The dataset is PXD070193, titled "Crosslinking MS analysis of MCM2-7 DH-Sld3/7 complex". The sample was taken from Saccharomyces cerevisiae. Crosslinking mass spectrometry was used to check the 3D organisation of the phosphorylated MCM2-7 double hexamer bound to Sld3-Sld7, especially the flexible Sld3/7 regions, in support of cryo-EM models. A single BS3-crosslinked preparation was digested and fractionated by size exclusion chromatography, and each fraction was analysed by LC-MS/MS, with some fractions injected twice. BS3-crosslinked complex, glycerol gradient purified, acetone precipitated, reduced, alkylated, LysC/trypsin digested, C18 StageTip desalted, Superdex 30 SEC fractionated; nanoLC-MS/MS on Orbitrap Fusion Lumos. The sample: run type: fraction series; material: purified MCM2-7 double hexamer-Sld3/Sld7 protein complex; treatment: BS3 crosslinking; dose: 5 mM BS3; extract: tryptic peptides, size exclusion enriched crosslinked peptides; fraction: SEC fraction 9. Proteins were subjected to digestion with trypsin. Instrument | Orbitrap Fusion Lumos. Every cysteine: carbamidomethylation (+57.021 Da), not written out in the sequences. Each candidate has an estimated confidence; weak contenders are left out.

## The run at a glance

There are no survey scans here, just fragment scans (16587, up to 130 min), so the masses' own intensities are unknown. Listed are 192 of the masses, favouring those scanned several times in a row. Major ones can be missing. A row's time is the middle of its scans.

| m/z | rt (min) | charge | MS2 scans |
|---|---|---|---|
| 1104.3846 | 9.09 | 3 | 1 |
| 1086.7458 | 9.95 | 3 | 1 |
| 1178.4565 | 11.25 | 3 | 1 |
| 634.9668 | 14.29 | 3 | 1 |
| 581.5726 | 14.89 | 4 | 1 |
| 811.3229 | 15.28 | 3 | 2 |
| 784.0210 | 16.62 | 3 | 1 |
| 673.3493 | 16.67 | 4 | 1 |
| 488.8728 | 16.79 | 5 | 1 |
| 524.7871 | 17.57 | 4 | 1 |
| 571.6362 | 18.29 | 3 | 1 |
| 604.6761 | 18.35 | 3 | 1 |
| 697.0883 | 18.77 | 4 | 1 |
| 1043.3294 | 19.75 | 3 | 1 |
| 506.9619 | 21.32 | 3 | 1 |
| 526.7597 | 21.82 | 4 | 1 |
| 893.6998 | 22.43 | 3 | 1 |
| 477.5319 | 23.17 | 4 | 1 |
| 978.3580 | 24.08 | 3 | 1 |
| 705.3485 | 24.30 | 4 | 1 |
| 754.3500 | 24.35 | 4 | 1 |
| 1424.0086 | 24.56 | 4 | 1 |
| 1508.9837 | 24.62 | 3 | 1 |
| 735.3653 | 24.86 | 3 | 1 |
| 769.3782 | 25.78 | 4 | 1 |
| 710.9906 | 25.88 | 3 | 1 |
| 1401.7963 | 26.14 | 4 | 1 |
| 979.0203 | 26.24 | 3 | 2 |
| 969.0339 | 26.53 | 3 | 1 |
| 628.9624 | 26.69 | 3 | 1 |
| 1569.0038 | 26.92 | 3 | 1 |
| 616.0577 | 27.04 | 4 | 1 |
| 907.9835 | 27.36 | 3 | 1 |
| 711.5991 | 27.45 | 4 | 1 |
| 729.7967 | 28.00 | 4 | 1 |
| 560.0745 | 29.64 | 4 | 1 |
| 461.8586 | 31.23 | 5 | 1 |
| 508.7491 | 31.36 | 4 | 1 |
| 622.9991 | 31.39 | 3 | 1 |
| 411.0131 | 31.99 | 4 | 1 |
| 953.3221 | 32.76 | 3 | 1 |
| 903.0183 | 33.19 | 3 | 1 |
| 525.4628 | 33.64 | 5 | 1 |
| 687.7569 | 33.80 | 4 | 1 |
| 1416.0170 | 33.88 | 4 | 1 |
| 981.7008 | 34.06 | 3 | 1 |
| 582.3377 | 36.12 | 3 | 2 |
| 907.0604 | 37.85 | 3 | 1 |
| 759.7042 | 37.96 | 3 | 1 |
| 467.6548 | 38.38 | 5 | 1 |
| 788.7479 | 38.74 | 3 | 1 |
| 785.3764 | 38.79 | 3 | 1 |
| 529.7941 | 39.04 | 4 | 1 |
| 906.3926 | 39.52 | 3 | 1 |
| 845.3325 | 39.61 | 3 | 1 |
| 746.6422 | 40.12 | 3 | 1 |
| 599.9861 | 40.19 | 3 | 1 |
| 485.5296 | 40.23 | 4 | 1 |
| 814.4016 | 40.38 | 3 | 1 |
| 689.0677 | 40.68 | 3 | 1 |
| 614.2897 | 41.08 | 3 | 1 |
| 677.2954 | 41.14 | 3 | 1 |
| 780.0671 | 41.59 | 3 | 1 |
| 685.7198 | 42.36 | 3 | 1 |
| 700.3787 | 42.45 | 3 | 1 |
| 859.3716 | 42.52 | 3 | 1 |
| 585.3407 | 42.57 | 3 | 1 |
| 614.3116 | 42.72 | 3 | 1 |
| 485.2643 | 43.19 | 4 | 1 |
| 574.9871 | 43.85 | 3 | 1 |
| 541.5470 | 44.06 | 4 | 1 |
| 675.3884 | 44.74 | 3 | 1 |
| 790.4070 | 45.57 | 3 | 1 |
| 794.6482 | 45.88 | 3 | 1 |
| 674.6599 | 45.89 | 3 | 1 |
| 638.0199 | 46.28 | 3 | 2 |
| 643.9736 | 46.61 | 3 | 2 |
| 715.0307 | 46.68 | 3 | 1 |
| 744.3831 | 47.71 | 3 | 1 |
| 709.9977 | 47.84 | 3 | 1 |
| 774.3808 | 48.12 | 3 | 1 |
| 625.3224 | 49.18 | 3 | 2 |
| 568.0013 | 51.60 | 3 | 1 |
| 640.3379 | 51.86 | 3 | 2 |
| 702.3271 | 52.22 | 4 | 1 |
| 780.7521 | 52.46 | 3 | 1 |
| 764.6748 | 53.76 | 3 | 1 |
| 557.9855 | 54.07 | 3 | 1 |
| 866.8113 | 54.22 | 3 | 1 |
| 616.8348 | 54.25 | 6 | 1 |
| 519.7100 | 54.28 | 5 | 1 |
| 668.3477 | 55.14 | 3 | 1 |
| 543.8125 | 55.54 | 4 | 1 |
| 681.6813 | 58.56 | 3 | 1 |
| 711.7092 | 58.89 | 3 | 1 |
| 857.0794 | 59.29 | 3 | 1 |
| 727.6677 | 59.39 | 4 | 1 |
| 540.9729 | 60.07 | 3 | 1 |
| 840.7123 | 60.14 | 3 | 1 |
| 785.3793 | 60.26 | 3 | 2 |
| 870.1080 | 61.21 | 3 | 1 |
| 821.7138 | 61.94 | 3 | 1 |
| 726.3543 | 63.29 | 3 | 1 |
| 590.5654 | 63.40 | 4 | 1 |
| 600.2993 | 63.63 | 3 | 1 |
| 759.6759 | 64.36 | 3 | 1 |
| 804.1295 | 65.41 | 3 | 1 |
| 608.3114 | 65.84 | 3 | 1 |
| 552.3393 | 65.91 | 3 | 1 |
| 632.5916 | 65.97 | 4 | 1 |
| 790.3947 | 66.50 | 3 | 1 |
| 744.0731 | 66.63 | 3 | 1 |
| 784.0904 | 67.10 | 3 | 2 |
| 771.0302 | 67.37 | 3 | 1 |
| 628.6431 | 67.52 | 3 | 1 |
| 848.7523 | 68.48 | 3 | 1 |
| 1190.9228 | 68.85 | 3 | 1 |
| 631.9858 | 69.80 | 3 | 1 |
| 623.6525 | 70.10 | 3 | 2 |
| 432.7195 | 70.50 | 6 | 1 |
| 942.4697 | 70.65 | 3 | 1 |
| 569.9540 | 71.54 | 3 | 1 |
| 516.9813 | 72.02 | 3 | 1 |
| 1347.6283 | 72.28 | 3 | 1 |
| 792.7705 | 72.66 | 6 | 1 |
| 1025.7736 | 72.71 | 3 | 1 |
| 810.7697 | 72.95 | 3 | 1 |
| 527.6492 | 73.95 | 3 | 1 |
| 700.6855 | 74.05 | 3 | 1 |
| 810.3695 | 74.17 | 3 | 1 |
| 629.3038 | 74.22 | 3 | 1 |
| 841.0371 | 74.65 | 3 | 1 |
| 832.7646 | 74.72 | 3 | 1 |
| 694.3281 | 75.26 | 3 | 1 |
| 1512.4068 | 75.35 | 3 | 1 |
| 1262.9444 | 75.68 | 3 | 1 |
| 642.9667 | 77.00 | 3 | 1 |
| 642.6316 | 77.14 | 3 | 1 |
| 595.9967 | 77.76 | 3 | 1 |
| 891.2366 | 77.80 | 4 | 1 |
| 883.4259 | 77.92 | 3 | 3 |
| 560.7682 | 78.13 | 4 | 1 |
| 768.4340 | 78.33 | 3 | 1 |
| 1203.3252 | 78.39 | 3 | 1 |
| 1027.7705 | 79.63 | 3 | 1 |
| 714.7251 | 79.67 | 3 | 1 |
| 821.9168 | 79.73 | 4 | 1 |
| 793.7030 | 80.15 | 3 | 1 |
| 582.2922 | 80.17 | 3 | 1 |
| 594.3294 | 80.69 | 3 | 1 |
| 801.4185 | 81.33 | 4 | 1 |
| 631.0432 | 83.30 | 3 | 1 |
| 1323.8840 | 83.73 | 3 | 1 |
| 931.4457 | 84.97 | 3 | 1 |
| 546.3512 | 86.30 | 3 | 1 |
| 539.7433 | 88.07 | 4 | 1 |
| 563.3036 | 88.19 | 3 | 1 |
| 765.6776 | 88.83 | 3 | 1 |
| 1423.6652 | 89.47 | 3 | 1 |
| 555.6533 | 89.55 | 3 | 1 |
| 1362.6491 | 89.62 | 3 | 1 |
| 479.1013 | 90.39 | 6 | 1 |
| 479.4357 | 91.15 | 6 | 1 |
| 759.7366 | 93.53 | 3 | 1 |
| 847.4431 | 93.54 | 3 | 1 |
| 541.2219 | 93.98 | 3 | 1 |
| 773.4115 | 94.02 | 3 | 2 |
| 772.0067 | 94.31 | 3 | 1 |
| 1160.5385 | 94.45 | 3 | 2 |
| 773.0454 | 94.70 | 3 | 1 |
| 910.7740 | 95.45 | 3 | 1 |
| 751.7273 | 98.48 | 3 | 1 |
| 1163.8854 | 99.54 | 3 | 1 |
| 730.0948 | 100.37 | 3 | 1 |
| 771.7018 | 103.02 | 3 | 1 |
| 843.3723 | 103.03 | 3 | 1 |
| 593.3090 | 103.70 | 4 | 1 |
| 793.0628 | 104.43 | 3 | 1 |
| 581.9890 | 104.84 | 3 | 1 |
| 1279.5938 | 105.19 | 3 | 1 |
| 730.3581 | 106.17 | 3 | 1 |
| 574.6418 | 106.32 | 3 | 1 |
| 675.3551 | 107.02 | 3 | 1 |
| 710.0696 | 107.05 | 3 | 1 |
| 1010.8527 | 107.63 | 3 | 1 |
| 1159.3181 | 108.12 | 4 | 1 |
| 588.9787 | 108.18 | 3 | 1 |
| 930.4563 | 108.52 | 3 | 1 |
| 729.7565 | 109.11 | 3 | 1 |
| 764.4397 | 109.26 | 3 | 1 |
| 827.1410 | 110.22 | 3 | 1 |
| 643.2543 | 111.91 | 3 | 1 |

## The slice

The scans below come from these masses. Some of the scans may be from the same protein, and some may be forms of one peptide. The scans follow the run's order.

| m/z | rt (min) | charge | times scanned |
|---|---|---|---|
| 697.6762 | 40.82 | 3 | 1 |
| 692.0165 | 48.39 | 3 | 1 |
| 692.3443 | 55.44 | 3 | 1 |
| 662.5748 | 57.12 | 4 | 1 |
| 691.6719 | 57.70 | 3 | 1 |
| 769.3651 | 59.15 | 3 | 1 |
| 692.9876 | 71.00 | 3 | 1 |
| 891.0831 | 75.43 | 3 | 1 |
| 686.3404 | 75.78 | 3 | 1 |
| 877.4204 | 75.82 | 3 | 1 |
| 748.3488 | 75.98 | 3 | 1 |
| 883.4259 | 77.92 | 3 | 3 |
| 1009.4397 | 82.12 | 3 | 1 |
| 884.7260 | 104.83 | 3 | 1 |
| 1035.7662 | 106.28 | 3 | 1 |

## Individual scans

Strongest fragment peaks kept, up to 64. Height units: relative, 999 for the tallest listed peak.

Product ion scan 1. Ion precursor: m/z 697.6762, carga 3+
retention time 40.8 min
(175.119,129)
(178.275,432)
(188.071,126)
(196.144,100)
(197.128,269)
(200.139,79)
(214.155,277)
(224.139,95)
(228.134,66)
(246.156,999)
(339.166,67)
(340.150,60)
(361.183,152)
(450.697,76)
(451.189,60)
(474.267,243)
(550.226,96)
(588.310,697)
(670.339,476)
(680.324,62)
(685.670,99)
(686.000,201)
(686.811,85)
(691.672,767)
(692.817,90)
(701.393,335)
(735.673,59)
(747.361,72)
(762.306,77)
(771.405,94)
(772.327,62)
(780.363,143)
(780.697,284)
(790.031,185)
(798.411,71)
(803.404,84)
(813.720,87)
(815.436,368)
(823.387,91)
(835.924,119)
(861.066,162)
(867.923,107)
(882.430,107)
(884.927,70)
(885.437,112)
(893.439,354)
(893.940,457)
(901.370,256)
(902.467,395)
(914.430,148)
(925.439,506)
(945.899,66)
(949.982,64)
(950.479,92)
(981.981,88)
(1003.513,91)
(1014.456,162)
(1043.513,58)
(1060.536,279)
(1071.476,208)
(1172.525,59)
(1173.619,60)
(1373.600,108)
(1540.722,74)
What each peak is:
  175.12 y1
  246.16 y2
  361.18 y3
  474.27 y4
  588.31 y5
  701.39 y6
  815.44 y7
  902.47 y8
  1003.51 y9
  1060.54 y10
  1173.62 y11
  803.40 y14^2
  867.92 y15^2
  925.44 y16^2
  981.98 y17^2
  798.41 y7-17
  885.44 y8-17
  1043.51 y10-17
  771.41 y14-64^2
  835.92 y15-64^2
  893.44 y16-64^2
  949.98 y17-64^2
  224.14 b2-18
  339.17 b3-18
  340.15 b3-17
  772.33 b6-17
  901.37 b7-17
  450.70 b7-18^2
  451.19 b7-17^2
  1014.46 b8-17
  1071.48 b9-17
  1172.53 b10-17
  1373.60 b12-17
  686.81 b12-18^2
  914.43 b16-18^2
  214.16 a2
  691.67 prec-18^3
  200.14 internal-NL-28
  228.13 internal-NL
  893.94 y16-64^2 M+1
  950.48 y17-64^2 M+1
Top hit: QLN[Deamidated]EM[Oxidation]RELGTSNLNLDAR
Confidence: high
Source protein: DNA replication licensing factor MCM4 (MCM4, P30665)

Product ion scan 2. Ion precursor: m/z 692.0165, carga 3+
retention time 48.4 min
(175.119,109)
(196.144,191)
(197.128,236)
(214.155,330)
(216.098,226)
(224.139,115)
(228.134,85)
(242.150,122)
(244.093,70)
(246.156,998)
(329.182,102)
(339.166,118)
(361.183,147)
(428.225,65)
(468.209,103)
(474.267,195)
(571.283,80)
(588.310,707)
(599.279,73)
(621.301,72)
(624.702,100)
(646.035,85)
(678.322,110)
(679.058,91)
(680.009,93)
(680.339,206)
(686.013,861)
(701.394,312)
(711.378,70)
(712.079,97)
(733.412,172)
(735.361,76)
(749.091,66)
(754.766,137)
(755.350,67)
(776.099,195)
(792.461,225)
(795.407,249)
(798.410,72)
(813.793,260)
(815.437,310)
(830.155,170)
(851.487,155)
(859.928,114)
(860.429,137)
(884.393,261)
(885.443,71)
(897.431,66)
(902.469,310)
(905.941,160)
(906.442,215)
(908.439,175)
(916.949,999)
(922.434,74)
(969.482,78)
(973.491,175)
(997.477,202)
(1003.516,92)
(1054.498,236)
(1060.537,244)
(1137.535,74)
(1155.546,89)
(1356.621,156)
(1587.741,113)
Relative to scan 1, the neutral mass is about 16.98 Da lighter. Recurring here: scan 1's y3, y4, y5, y6, y7, y8, y9 and y10. Shifted by that mass, divided by the ion's charge: scan 1's y16^2 to 916.95, y17^2 to 973.49.
What each peak is:
  175.12 y1
  246.16 y2
  361.18 y3
  474.27 y4
  588.31 y5
  701.39 y6
  815.44 y7
  902.47 y8
  1003.52 y9
  1060.54 y10
  795.41 y14^2
  859.93 y15^2
  916.95 y16^2
  973.49 y17^2
  242.15 b2
  571.28 y5-17
  798.41 y7-17
  885.44 y8-17
  908.44 y16-17^2
  224.14 b2-18
  339.17 b3-17
  468.21 b4-17
  755.35 b6-17
  884.39 b7-17
  997.48 b8-17
  1054.50 b9-17
  1155.55 b10-17
  621.30 b11-18^2
  1356.62 b12-17
  678.32 b12-18^2
  735.36 b13-17^2
  905.94 b16-18^2
  214.16 a2
  686.01 prec-18^3
  216.10 internal-NE-28
  228.13 internal-LN
  244.09 internal-NE
  860.43 y15^2 M+1
  906.44 b16-18^2 M+1
Top hit: QLNEMRELGTSNLNLDAR
Confidence: high
Source protein: DNA replication licensing factor MCM4 (MCM4, P30665)

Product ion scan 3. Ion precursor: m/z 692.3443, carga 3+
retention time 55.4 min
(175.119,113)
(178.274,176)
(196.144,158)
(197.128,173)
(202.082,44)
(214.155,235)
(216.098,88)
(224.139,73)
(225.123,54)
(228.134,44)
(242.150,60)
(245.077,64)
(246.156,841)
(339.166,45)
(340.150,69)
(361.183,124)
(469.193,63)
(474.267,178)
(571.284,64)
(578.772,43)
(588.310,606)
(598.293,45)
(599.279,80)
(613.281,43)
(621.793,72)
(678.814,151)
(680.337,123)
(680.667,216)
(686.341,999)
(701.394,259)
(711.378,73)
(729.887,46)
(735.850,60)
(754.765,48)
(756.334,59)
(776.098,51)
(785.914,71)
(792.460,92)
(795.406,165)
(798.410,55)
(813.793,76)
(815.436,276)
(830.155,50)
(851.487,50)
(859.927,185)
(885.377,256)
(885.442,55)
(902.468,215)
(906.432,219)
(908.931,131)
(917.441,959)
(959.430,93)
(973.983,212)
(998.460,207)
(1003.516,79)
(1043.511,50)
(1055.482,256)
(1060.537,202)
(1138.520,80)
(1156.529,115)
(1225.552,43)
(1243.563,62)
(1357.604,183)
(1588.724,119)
Against scan 2, the neutral mass is about 0.98 Da heavier. Recurring here: that scan's y5, y6, y7, y8, y9, y10, y14^2 and y15^2. Shifted by that mass, divided by the ion's charge: scan 2's y16^2 to 917.44, y17^2 to 973.98.
What each peak is:
  175.12 y1
  246.16 y2
  361.18 y3
  474.27 y4
  588.31 y5
  701.39 y6
  815.44 y7
  902.47 y8
  1003.52 y9
  1060.54 y10
  729.89 y13^2
  795.41 y14^2
  859.93 y15^2
  917.44 y16^2
  973.98 y17^2
  242.15 b2
  571.28 y5-17
  798.41 y7-17
  885.44 y8-17
  1043.51 y10-17
  908.93 y16-17^2
  224.14 b2-18
  225.12 b2-17
  339.17 b3-18
  340.15 b3-17
  469.19 b4-17
  756.33 b6-17
  885.38 b7-17
  998.46 b8-17
  1055.48 b9-17
  1156.53 b10-17
  578.77 b10-17^2
  1243.56 b11-17
  621.79 b11-18^2
  1357.60 b12-17
  678.81 b12-18^2
  735.85 b13-17^2
  906.43 b16-18^2
  214.16 a2
  686.34 prec-18^3
  202.08 internal-SN
  228.13 internal-NL
  245.08 internal-N[Deamidated]E
Top hit: QLN[Deamidated]EMRELGTSNLNLDAR
Confidence: high
Source protein: DNA replication licensing factor MCM4 (MCM4, P30665)

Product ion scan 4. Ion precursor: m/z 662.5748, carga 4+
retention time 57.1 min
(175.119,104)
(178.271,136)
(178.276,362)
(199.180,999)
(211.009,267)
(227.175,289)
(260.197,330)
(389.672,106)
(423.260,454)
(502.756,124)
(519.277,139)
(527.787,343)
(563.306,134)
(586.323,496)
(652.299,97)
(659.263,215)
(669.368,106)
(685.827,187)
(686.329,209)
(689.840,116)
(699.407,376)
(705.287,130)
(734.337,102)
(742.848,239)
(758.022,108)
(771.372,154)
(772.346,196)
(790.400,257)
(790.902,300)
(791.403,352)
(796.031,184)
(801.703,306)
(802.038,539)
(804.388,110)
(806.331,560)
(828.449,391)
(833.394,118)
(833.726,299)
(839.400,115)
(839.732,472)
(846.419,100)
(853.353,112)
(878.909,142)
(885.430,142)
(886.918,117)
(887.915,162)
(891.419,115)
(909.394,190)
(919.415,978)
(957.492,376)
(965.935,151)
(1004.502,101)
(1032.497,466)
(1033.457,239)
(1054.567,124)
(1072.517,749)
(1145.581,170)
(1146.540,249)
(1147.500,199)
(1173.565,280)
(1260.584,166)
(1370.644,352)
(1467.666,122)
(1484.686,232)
What each peak is:
  260.20 y2
  423.26 y3
  586.32 y4
  699.41 y5
  828.45 y6
  957.49 y7
  1072.52 y8
  1173.57 y9
  227.18 b2
  885.43 b7
  1032.50 b8
  1145.58 b9
  1370.64 y11-18
  685.83 y11-18^2
  1484.69 y12-18
  742.85 y12-18^2
  965.94 b16-18^2
  199.18 a2
  1004.50 a8
  686.33 y11-18^2 M+1
Top hit: ILDEREEFINNTTDEELYYIK
Confidence: high
Source protein: DNA replication licensing factor MCM4 (MCM4, P30665)

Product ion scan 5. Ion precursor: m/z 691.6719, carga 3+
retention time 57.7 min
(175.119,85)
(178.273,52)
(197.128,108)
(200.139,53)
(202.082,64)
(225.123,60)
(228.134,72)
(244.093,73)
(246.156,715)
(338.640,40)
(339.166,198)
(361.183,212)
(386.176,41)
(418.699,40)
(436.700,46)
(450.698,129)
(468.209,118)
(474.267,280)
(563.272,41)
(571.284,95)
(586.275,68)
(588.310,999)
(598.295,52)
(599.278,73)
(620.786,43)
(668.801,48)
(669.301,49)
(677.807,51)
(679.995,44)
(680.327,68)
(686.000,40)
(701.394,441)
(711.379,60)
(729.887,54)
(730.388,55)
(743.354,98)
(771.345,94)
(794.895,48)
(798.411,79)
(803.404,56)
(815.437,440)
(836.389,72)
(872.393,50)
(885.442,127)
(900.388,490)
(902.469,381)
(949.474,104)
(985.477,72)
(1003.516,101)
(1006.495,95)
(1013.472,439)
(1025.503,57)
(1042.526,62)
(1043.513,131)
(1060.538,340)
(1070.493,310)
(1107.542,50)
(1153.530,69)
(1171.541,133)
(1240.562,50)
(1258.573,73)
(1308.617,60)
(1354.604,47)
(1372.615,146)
Compared with scan 2, the neutral mass is about 1.03 Da lighter. Recurring here: that scan's y3, y4, y5, y6, y7, y8, y9 and y10.
What each peak is:
  175.12 y1
  246.16 y2
  361.18 y3
  474.27 y4
  588.31 y5
  701.39 y6
  815.44 y7
  902.47 y8
  1003.52 y9
  1060.54 y10
  729.89 y13^2
  803.40 y14^2
  225.12 b2
  339.17 b3
  468.21 b4
  771.35 b6
  386.18 b6^2
  900.39 b7
  450.70 b7^2
  1013.47 b8
  1070.49 b9
  1171.54 b10
  586.28 b10^2
  1258.57 b11
  1372.62 b12
  743.35 b13^2
  571.28 y5-17
  798.41 y7-17
  885.44 y8-17
  1042.53 y10-18
  1043.51 y10-17
  794.90 y14-17^2
  836.39 b7-64
  949.47 b8-64
  1006.50 b9-64
  1107.54 b10-64
  1153.53 b10-18
  1240.56 b11-18
  620.79 b11-18^2
  1308.62 b12-64
  1354.60 b12-18
  677.81 b12-18^2
  197.13 a2
  872.39 a7
  985.48 a8
  686.00 prec-17^3
  200.14 internal-LN-28
  202.08 internal-SN
  228.13 internal-LN
  244.09 internal-NE
  730.39 y13^2 M+1
Top hit: [Gln->pyro-Glu]-QLNEM[Oxidation]RELGTSNLNLDAR
Confidence: high
Source protein: DNA replication licensing factor MCM4 (MCM4, P30665)

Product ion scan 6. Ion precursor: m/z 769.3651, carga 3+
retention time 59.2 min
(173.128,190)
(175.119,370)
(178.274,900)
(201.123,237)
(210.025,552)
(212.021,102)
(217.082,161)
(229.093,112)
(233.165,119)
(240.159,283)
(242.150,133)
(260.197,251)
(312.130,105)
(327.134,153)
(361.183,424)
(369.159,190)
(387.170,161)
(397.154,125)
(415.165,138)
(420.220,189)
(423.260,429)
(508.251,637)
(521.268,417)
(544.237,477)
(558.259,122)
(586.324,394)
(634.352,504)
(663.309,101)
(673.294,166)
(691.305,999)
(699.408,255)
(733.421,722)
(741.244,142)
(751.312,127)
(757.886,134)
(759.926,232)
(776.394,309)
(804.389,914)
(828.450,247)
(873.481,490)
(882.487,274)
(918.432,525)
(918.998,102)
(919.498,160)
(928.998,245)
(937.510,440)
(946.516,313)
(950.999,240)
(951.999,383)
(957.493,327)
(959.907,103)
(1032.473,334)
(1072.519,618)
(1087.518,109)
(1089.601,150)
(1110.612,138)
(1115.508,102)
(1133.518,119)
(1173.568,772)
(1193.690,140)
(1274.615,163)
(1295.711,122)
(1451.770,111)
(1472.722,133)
Relative to scan 4, the neutral mass is about 341.20 Da lighter. The peaks in common include that scan's y2, y3, y4, y5, y6, y7, y8 and y9. Moved by the same mass: that scan's b7 to 544.24 (b4 here), b8 to 691.31 (b5 here), b9 to 804.39 (b6 here).
What each peak is:
  260.20 y2
  423.26 y3
  586.32 y4
  699.41 y5
  828.45 y6
  957.49 y7
  1072.52 y8
  1173.57 y9
  1274.62 y10
  544.24 b4
  691.31 b5
  804.39 b6
  918.43 b7
  1032.47 b8
  1133.52 b9
  673.29 b5-18
  1115.51 b9-18
  558.26 b9-18^2
  663.31 a5
  776.39 a6
Top hit: EREEFINNTTDEELYYIK
Confidence: high
Source protein: DNA replication licensing factor MCM4 (MCM4, P30665)

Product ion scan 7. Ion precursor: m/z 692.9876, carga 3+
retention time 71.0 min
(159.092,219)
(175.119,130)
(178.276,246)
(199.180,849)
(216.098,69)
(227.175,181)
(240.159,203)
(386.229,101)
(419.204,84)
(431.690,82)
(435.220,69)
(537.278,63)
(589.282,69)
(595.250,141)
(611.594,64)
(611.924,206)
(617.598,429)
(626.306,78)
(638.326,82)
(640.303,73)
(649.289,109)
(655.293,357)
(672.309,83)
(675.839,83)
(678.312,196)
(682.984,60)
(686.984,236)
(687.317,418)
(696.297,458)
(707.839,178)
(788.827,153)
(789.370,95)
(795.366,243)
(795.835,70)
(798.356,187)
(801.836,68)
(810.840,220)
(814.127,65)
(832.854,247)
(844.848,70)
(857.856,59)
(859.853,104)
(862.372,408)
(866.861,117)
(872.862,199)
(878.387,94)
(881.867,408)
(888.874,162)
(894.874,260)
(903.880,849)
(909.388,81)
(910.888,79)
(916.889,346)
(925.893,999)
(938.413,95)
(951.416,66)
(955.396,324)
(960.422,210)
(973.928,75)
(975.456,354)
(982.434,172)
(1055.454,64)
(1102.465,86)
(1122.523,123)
What each peak is:
  175.12 y1
  537.28 y4
  638.33 y5
  798.36 y6
  832.85 y14^2
  925.89 y15^2
  617.60 y15^3
  982.43 y16^2
  655.29 y16^3
  227.18 b2
  419.20 y3-17
  795.84 y13-17^2
  916.89 y15-18^2
  973.93 y16-17^2
  199.18 a2
  686.98 prec-18^3
  687.32 prec-17^3
  159.09 immonium W
Top hit: IIWGTNVSIQECTTNFR plus a calcium ion in place of two protons (+37.947 Da), site not determined
Confidence: low
Source protein: DNA replication licensing factor MCM4 (MCM4, P30665), if the peptide is right

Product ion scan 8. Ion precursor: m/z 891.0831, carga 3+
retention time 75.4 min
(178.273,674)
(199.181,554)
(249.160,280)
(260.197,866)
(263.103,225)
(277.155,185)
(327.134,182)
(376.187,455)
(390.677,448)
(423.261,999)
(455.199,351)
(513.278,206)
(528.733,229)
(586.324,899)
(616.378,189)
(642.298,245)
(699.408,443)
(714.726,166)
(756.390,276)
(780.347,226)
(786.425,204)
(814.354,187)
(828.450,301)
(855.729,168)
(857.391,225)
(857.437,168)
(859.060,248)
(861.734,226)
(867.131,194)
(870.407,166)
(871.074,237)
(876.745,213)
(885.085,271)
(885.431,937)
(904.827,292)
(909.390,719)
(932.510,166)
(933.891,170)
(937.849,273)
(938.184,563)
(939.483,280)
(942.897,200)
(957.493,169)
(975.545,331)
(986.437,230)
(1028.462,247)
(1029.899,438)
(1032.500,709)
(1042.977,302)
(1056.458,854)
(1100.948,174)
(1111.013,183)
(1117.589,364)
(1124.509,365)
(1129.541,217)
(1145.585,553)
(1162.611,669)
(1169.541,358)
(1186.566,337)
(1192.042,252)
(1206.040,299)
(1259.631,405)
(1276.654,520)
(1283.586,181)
Against scan 4, this peptide measures about 23.96 Da heavier. The peaks in common include scan 4's y2, y3, y4, y5, y6 and y7. Shifted by that mass: scan 4's b7 to 909.39, b8 to 1056.46, b9 to 1169.54.
What each peak is:
  260.20 y2
  423.26 y3
  586.32 y4
  699.41 y5
  828.45 y6
  957.49 y7
  780.35 b6
  390.68 b6^2
  909.39 b7
  455.20 b7^2
  1056.46 b8
  528.73 b8^2
  1169.54 b9
  1283.59 b10
  642.30 b10^2
  939.48 y7-18
  199.18 a2
  1028.46 a8
  885.09 prec-18^3
Top hit: ILDEREEFINNTTDEELYYIK with an aluminium ion in place of three protons (+23.958 Da) (unlocalised)
Confidence: fairly high
Source protein: DNA replication licensing factor MCM4 (MCM4, P30665)

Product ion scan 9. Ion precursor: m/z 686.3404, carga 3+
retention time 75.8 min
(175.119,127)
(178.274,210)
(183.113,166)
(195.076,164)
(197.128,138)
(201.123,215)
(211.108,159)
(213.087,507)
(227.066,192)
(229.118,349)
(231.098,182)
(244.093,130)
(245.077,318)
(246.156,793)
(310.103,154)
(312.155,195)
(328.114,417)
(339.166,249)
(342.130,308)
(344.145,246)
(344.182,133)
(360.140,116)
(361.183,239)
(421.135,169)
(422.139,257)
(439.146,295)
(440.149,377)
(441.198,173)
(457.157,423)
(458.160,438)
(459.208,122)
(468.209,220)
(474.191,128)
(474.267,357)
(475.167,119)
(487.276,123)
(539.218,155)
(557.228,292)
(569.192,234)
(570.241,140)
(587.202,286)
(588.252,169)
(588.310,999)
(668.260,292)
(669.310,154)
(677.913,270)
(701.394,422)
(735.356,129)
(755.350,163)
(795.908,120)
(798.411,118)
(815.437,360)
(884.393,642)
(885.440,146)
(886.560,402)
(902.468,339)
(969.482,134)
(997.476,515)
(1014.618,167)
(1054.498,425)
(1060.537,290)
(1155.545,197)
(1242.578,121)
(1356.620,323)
Against scan 5, the neutral mass is about 15.99 Da lighter. The peaks in common include that scan's y2, y3, y4, y5, y6, y7, y8 and y10. Shifted by that mass: scan 5's b6 to 755.35, b7 to 884.39, b8 to 997.48, b9 to 1054.50, b10 to 1155.55.
What each peak is:
  175.12 y1
  246.16 y2
  361.18 y3
  474.27 y4
  588.31 y5
  701.39 y6
  815.44 y7
  902.47 y8
  1060.54 y10
  339.17 b3
  468.21 b4
  755.35 b6
  884.39 b7
  997.48 b8
  1054.50 b9
  1155.55 b10
  1242.58 b11
  1356.62 b12
  735.36 b13^2
  798.41 y7-17
  885.44 y8-17
  197.13 a2
  969.48 a8
  201.12 internal-LD-28
  229.12 internal-LD
  244.09 internal-NE
Top hit: [Gln->pyro-Glu]-QLNEMRELGTSNLNLDAR
Confidence: high
Source protein: DNA replication licensing factor MCM4 (MCM4, P30665)

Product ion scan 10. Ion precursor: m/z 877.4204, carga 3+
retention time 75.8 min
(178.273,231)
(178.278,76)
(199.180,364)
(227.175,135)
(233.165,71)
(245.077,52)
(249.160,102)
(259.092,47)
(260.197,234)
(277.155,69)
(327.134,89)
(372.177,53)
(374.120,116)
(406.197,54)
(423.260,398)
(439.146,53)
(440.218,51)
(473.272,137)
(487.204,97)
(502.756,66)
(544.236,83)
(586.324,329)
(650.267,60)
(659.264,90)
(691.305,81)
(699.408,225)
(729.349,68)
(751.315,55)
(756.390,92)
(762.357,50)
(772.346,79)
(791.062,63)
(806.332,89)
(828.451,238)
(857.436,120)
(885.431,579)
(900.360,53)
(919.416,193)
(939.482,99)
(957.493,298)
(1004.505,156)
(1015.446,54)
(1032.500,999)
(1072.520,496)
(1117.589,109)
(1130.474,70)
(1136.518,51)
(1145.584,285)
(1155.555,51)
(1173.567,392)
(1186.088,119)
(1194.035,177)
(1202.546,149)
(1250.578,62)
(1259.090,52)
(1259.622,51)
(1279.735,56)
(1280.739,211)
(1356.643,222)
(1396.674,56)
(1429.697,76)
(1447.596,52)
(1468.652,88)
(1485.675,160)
Against scan 4, this peptide measures about 17.03 Da lighter. The peaks in common include that scan's y2, y3, y4, y5, y6, y7, y8 and y9.
What each peak is:
  260.20 y2
  423.26 y3
  586.32 y4
  699.41 y5
  828.45 y6
  957.49 y7
  1072.52 y8
  1173.57 y9
  1485.68 y12
  1202.55 y19^2
  1259.09 y20^2
  227.18 b2
  756.39 b6
  885.43 b7
  1032.50 b8
  1145.58 b9
  1259.62 b10
  1356.64 b11
  729.35 b12^2
  939.48 y7-18
  1155.56 y9-18
  1468.65 y12-17
  1136.52 y18-17^2
  1194.04 y19-17^2
  1250.58 y20-17^2
  199.18 a2
  857.44 a7
  1004.51 a8
  1117.59 a9
  245.08 internal-DE
  249.16 internal-LY-28
  259.09 internal-EE
  277.16 internal-LY
  327.13 internal-YY
  372.18 internal-EEL
  374.12 internal-DEE
  406.20 internal-ELY
  440.22 internal-LYY
  487.20 internal-DEEL
  544.24 internal-EREE
Top hit: ILDEREEFINN[Ammonia-loss]TTDEELYYIK
Confidence: medium
Lower-ranked matches: ILDEREEFIN[Ammonia-loss]NTTDEELYYIK (very low)
Source protein: DNA replication licensing factor MCM4 (MCM4, P30665), if the peptide is right

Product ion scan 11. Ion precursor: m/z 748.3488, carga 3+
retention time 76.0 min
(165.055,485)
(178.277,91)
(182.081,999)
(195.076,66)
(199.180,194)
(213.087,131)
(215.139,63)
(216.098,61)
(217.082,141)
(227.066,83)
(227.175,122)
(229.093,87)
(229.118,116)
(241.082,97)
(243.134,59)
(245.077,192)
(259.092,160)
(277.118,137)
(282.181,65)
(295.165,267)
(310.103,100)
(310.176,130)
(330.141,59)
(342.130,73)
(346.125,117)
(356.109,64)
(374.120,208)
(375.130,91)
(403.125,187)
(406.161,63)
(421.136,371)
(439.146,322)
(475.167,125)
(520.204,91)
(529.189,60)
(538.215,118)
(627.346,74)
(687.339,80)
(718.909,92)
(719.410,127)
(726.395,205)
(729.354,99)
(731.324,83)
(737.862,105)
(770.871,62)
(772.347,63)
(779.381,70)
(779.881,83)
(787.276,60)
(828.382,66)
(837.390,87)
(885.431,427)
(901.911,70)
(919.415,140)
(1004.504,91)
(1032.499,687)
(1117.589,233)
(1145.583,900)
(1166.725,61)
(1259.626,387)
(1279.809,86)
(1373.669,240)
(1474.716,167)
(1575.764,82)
Against scan 4, the neutral mass is about 404.25 Da lighter. Shared peaks include scan 4's b2, b7, b8 and b9. Moved by the same mass: that scan's y4 to 182.08 (y1 here), y5 to 295.17 (y2 here).
What each peak is:
  182.08 y1
  295.17 y2
  227.18 b2
  627.35 b5
  885.43 b7
  1032.50 b8
  1145.58 b9
  1259.63 b10
  1373.67 b11
  687.34 b11^2
  1474.72 b12
  737.86 b12^2
  1575.76 b13
  729.35 b12-17^2
  779.38 b13-18^2
  837.39 b14-17^2
  901.91 b15-17^2
  199.18 a2
  1004.50 a8
  1117.59 a9
  215.14 internal-EL-28
  216.10 internal-NT
  217.08 internal-TD
  227.07 internal-DE-18
  229.09 internal-NN
  229.12 internal-LD
  241.08 internal-EE-18
  243.13 internal-EL
  245.08 internal-DE
  259.09 internal-EE
  277.12 internal-EF
  330.14 internal-NNT
  346.13 internal-TDE
  356.11 internal-DEE-18
  374.12 internal-DEE
  406.16 internal-EEF
  475.17 internal-TDEE
  779.88 b13-18^2 M+1
Top hit: ILDEREEFINNTTDEELY
Confidence: high
Source protein: DNA replication licensing factor MCM4 (MCM4, P30665)

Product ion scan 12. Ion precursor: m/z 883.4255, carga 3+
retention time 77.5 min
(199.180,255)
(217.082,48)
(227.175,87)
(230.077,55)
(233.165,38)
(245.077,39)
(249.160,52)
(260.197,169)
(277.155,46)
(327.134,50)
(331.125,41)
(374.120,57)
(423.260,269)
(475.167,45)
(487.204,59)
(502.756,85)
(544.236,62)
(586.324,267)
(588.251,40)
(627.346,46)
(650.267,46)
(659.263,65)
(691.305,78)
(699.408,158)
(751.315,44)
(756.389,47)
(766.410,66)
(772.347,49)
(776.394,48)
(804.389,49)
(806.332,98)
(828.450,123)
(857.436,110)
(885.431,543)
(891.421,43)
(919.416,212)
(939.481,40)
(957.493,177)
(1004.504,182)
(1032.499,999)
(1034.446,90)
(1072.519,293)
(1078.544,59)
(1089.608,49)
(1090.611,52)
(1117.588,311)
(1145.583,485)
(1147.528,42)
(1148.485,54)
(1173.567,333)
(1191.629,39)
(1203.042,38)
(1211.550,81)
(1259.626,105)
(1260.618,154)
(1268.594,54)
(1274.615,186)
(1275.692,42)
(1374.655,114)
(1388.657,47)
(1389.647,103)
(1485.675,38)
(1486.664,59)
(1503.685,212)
Relative to scan 4, this peptide measures about 0.98 Da heavier. Shared peaks include scan 4's y2, y3, y4, y5, y6, y7, y8 and y9.
What each peak is:
  260.20 y2
  423.26 y3
  586.32 y4
  699.41 y5
  828.45 y6
  957.49 y7
  1072.52 y8
  1173.57 y9
  1274.62 y10
  1389.65 y11
  1503.69 y12
  1211.55 y19^2
  227.18 b2
  627.35 b5
  756.39 b6
  885.43 b7
  1032.50 b8
  1145.58 b9
  1259.63 b10
  1374.66 b11
  939.48 y7-18
  1485.68 y12-18
  1486.66 y12-17
  1203.04 y19-17^2
  199.18 a2
  857.44 a7
  1004.50 a8
  1117.59 a9
  217.08 internal-N[Deamidated]T
  230.08 internal-NN[Deamidated]
  245.08 internal-DE
  249.16 internal-LY-28
  277.16 internal-LY
  327.13 internal-YY
  331.13 internal-NN[Deamidated]T
  374.12 internal-DEE
  475.17 internal-TDEE
  487.20 internal-DEEL
  544.24 internal-EREE
Top hit: ILDEREEFINN[Deamidated]TTDEELYYIK
Confidence: medium
Lower-ranked matches: ILDEREEFIN[Deamidated]NTTDEELYYIK (very low)
Source protein: DNA replication licensing factor MCM4 (MCM4, P30665)

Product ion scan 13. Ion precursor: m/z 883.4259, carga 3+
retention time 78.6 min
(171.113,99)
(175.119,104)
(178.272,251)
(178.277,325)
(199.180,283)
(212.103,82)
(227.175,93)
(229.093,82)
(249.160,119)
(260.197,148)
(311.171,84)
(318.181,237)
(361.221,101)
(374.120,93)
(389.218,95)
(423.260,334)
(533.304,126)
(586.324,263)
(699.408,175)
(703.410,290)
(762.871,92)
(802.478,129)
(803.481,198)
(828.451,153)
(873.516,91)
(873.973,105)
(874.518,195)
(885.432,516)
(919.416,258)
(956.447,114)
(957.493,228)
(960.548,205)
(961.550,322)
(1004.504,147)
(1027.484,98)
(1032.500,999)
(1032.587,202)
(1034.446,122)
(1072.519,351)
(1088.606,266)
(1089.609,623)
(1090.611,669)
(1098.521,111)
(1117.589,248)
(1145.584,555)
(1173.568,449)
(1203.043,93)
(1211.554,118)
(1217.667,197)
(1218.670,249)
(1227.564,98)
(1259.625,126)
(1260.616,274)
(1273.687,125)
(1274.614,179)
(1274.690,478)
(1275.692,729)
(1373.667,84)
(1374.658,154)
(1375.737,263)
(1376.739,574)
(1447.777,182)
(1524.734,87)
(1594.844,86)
Compared with scan 4, the neutral mass is about 0.99 Da heavier. Recurring here: scan 4's y2, y3, y4, y5, y6, y7, y8 and y9.
What each peak is:
  260.20 y2
  423.26 y3
  586.32 y4
  699.41 y5
  828.45 y6
  957.49 y7
  1072.52 y8
  1173.57 y9
  1274.61 y10
  1211.55 y19^2
  227.18 b2
  885.43 b7
  1032.50 b8
  1145.58 b9
  1259.63 b10
  1374.66 b11
  1203.04 y19-17^2
  199.18 a2
  1004.50 a8
  1117.59 a9
  374.12 internal-DEE
Top hit: ILDEREEFINN[Deamidated]TTDEELYYIK
Confidence: low
Lower-ranked matches: ILDEREEFIN[Deamidated]NTTDEELYYIK (low)
Source protein: DNA replication licensing factor MCM4 (MCM4, P30665)

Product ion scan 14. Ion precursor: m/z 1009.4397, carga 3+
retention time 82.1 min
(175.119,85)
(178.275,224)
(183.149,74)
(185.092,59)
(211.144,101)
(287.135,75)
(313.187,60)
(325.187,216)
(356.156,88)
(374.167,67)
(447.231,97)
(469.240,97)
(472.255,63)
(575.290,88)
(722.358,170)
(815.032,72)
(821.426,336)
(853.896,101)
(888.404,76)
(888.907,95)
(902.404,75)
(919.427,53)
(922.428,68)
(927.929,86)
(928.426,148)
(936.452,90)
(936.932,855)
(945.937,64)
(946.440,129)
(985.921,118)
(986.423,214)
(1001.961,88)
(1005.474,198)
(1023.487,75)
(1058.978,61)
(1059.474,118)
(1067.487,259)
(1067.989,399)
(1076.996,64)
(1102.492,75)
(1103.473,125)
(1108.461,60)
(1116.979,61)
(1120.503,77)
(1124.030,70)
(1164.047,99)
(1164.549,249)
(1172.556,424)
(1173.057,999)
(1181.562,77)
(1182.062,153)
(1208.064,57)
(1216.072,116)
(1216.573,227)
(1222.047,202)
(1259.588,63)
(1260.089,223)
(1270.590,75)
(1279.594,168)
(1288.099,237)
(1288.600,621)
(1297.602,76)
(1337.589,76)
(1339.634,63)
What each peak is:
  175.12 y1
  447.23 y4
  575.29 y5
  722.36 y6
  821.43 y7
  936.45 y8
  1023.49 y9
  313.19 b4
  919.43 y8-17
  1005.47 y9-18
  1120.50 y10-18
  853.90 y15-98^2
  985.92 y17-98^2
  469.24 b6-18
  986.42 y17-98^2 M+1
Top hit: AAIGSSPLNFPS[Phospho]S[Phospho]SQRQN[Deamidated]SDVFQSQGR
Confidence: low
Lower-ranked matches: AAIGSSPLNFPS[Phospho]S[Phospho]SQRQ[Deamidated]NSDVFQSQGR (very low); AAIGSSPLNFPS[Phospho]S[Phospho]SQ[Deamidated]RQNSDVFQSQGR (very low)
Source protein: DNA replication licensing factor MCM4 (MCM4, P30665)

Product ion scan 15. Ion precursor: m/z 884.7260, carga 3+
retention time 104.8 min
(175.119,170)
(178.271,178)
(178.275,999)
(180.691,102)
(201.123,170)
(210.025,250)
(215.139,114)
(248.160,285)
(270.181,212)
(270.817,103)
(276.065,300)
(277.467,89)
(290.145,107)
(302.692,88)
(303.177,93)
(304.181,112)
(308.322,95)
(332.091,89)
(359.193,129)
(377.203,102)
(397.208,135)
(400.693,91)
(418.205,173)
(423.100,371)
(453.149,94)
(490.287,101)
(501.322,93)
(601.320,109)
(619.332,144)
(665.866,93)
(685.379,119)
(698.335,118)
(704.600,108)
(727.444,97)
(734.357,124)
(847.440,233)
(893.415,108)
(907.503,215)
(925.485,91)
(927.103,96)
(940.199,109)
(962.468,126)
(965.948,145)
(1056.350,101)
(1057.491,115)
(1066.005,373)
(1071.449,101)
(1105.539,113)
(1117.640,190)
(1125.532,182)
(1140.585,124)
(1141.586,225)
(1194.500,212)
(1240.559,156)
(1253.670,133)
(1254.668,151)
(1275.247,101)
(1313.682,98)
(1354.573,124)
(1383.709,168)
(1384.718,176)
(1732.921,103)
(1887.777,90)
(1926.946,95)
What each peak is:
  248.16 y2
  377.20 y3
  490.29 y4
  619.33 y5
  734.36 y6
  847.44 y7
  962.47 y8
  1125.53 y9
  1240.56 y10
  965.95 y16^2
  1066.01 y18^2
  276.07 b2
  423.10 b3
  1071.45 b9
  359.19 y3-18
  601.32 y5-18
  1057.49 y18-17^2
Top hit: DCM[Oxidation]VSLIVDNNLDYDLDEIETK + a sodium ion in place of a proton (+21.982 Da) (site open)
Confidence: fairly high
Source protein: DNA replication licensing factor MCM4 (MCM4, P30665)

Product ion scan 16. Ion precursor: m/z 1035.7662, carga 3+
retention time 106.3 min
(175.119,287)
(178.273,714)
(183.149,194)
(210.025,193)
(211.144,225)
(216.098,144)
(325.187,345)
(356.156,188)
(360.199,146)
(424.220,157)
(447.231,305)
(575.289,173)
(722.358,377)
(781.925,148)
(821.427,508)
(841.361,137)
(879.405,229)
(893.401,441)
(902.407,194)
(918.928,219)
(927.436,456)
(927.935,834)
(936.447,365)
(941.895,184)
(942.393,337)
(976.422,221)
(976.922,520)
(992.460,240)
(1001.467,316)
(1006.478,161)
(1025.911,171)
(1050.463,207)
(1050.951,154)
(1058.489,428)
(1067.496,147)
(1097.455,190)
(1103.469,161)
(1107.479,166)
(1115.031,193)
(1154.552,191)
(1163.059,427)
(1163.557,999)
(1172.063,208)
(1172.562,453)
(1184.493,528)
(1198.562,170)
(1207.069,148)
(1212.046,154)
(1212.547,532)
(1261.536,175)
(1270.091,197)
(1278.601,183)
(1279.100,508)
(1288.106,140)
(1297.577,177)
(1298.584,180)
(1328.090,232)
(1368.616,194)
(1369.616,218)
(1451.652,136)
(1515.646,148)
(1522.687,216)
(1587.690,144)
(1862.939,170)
What each peak is:
  175.12 y1
  360.20 y3
  447.23 y4
  575.29 y5
  722.36 y6
  821.43 y7
  936.45 y8
Top hit: AAIGS[Phospho]S[Phospho]PLNFPSSSQRQNS[Phospho]DVFQSQGR
Confidence: very low
Lower-ranked matches: AAIGS[Phospho]S[Phospho]PLNFPSS[Phospho]SQRQNSDVFQSQGR (very low); AAIGSS[Phospho]PLNFPS[Phospho]SSQRQNS[Phospho]DVFQSQGR (very low); AAIGS[Phospho]S[Phospho]PLNFPS[Phospho]SSQRQNSDVFQSQGR (very low)
Source protein: DNA replication licensing factor MCM4 (MCM4, P30665), if the peptide is right

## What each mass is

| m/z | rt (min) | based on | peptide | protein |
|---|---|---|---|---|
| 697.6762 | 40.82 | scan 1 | QLN[Deamidated]EM[Oxidation]RELGTSNLNLDAR | MCM4 |
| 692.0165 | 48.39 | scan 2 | QLNEMRELGTSNLNLDAR | MCM4 |
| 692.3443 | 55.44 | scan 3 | QLN[Deamidated]EMRELGTSNLNLDAR | MCM4 |
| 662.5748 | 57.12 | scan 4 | ILDEREEFINNTTDEELYYIK | MCM4 |
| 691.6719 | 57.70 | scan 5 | [Gln->pyro-Glu]-QLNEM[Oxidation]RELGTSNLNLDAR | MCM4 |
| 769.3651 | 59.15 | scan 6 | EREEFINNTTDEELYYIK | MCM4 |
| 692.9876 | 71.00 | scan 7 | IIWGTNVSIQECTTNFR with a calcium ion in place of two protons (+37.947 Da); the site is not settled (only a guess) | MCM4, if the peptide is right |
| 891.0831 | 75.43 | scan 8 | ILDEREEFINNTTDEELYYIK, carrying an aluminium ion in place of three protons (+23.958 Da) at an undetermined site | MCM4 |
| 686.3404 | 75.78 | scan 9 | [Gln->pyro-Glu]-QLNEMRELGTSNLNLDAR | MCM4 |
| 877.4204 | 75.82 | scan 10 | ILDEREEFINN[Ammonia-loss]TTDEELYYIK (uncertain) | MCM4, if the peptide is right |
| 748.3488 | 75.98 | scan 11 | ILDEREEFINNTTDEELY | MCM4 |
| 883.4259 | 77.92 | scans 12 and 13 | ILDEREEFINN[Deamidated]TTDEELYYIK (site uncertain) | MCM4 |
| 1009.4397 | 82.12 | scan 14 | AAIGSSPLNFPS[Phospho]S[Phospho]SQRQN[Deamidated]SDVFQSQGR (uncertain) | MCM4 |
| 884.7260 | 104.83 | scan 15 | DCM[Oxidation]VSLIVDNNLDYDLDEIETK and a sodium ion in place of a proton (+21.982 Da), position not fixed by the fragments | MCM4 |
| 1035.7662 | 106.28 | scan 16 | AAIGS[Phospho]S[Phospho]PLNFPSSSQRQNS[Phospho]DVFQSQGR (only a guess) | MCM4, if the peptide is right |

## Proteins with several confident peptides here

- Scans 1, 2, 3, 4, 5, 6, 8, 9, 11, 12, 13, 14 and 15: 6 peptides of DNA replication licensing factor MCM4 (MCM4, P30665). These scans cover residues 64-90, 208-246 and 278-299 of its 933 residues. Scans 7, 10 and 16 may belong here too.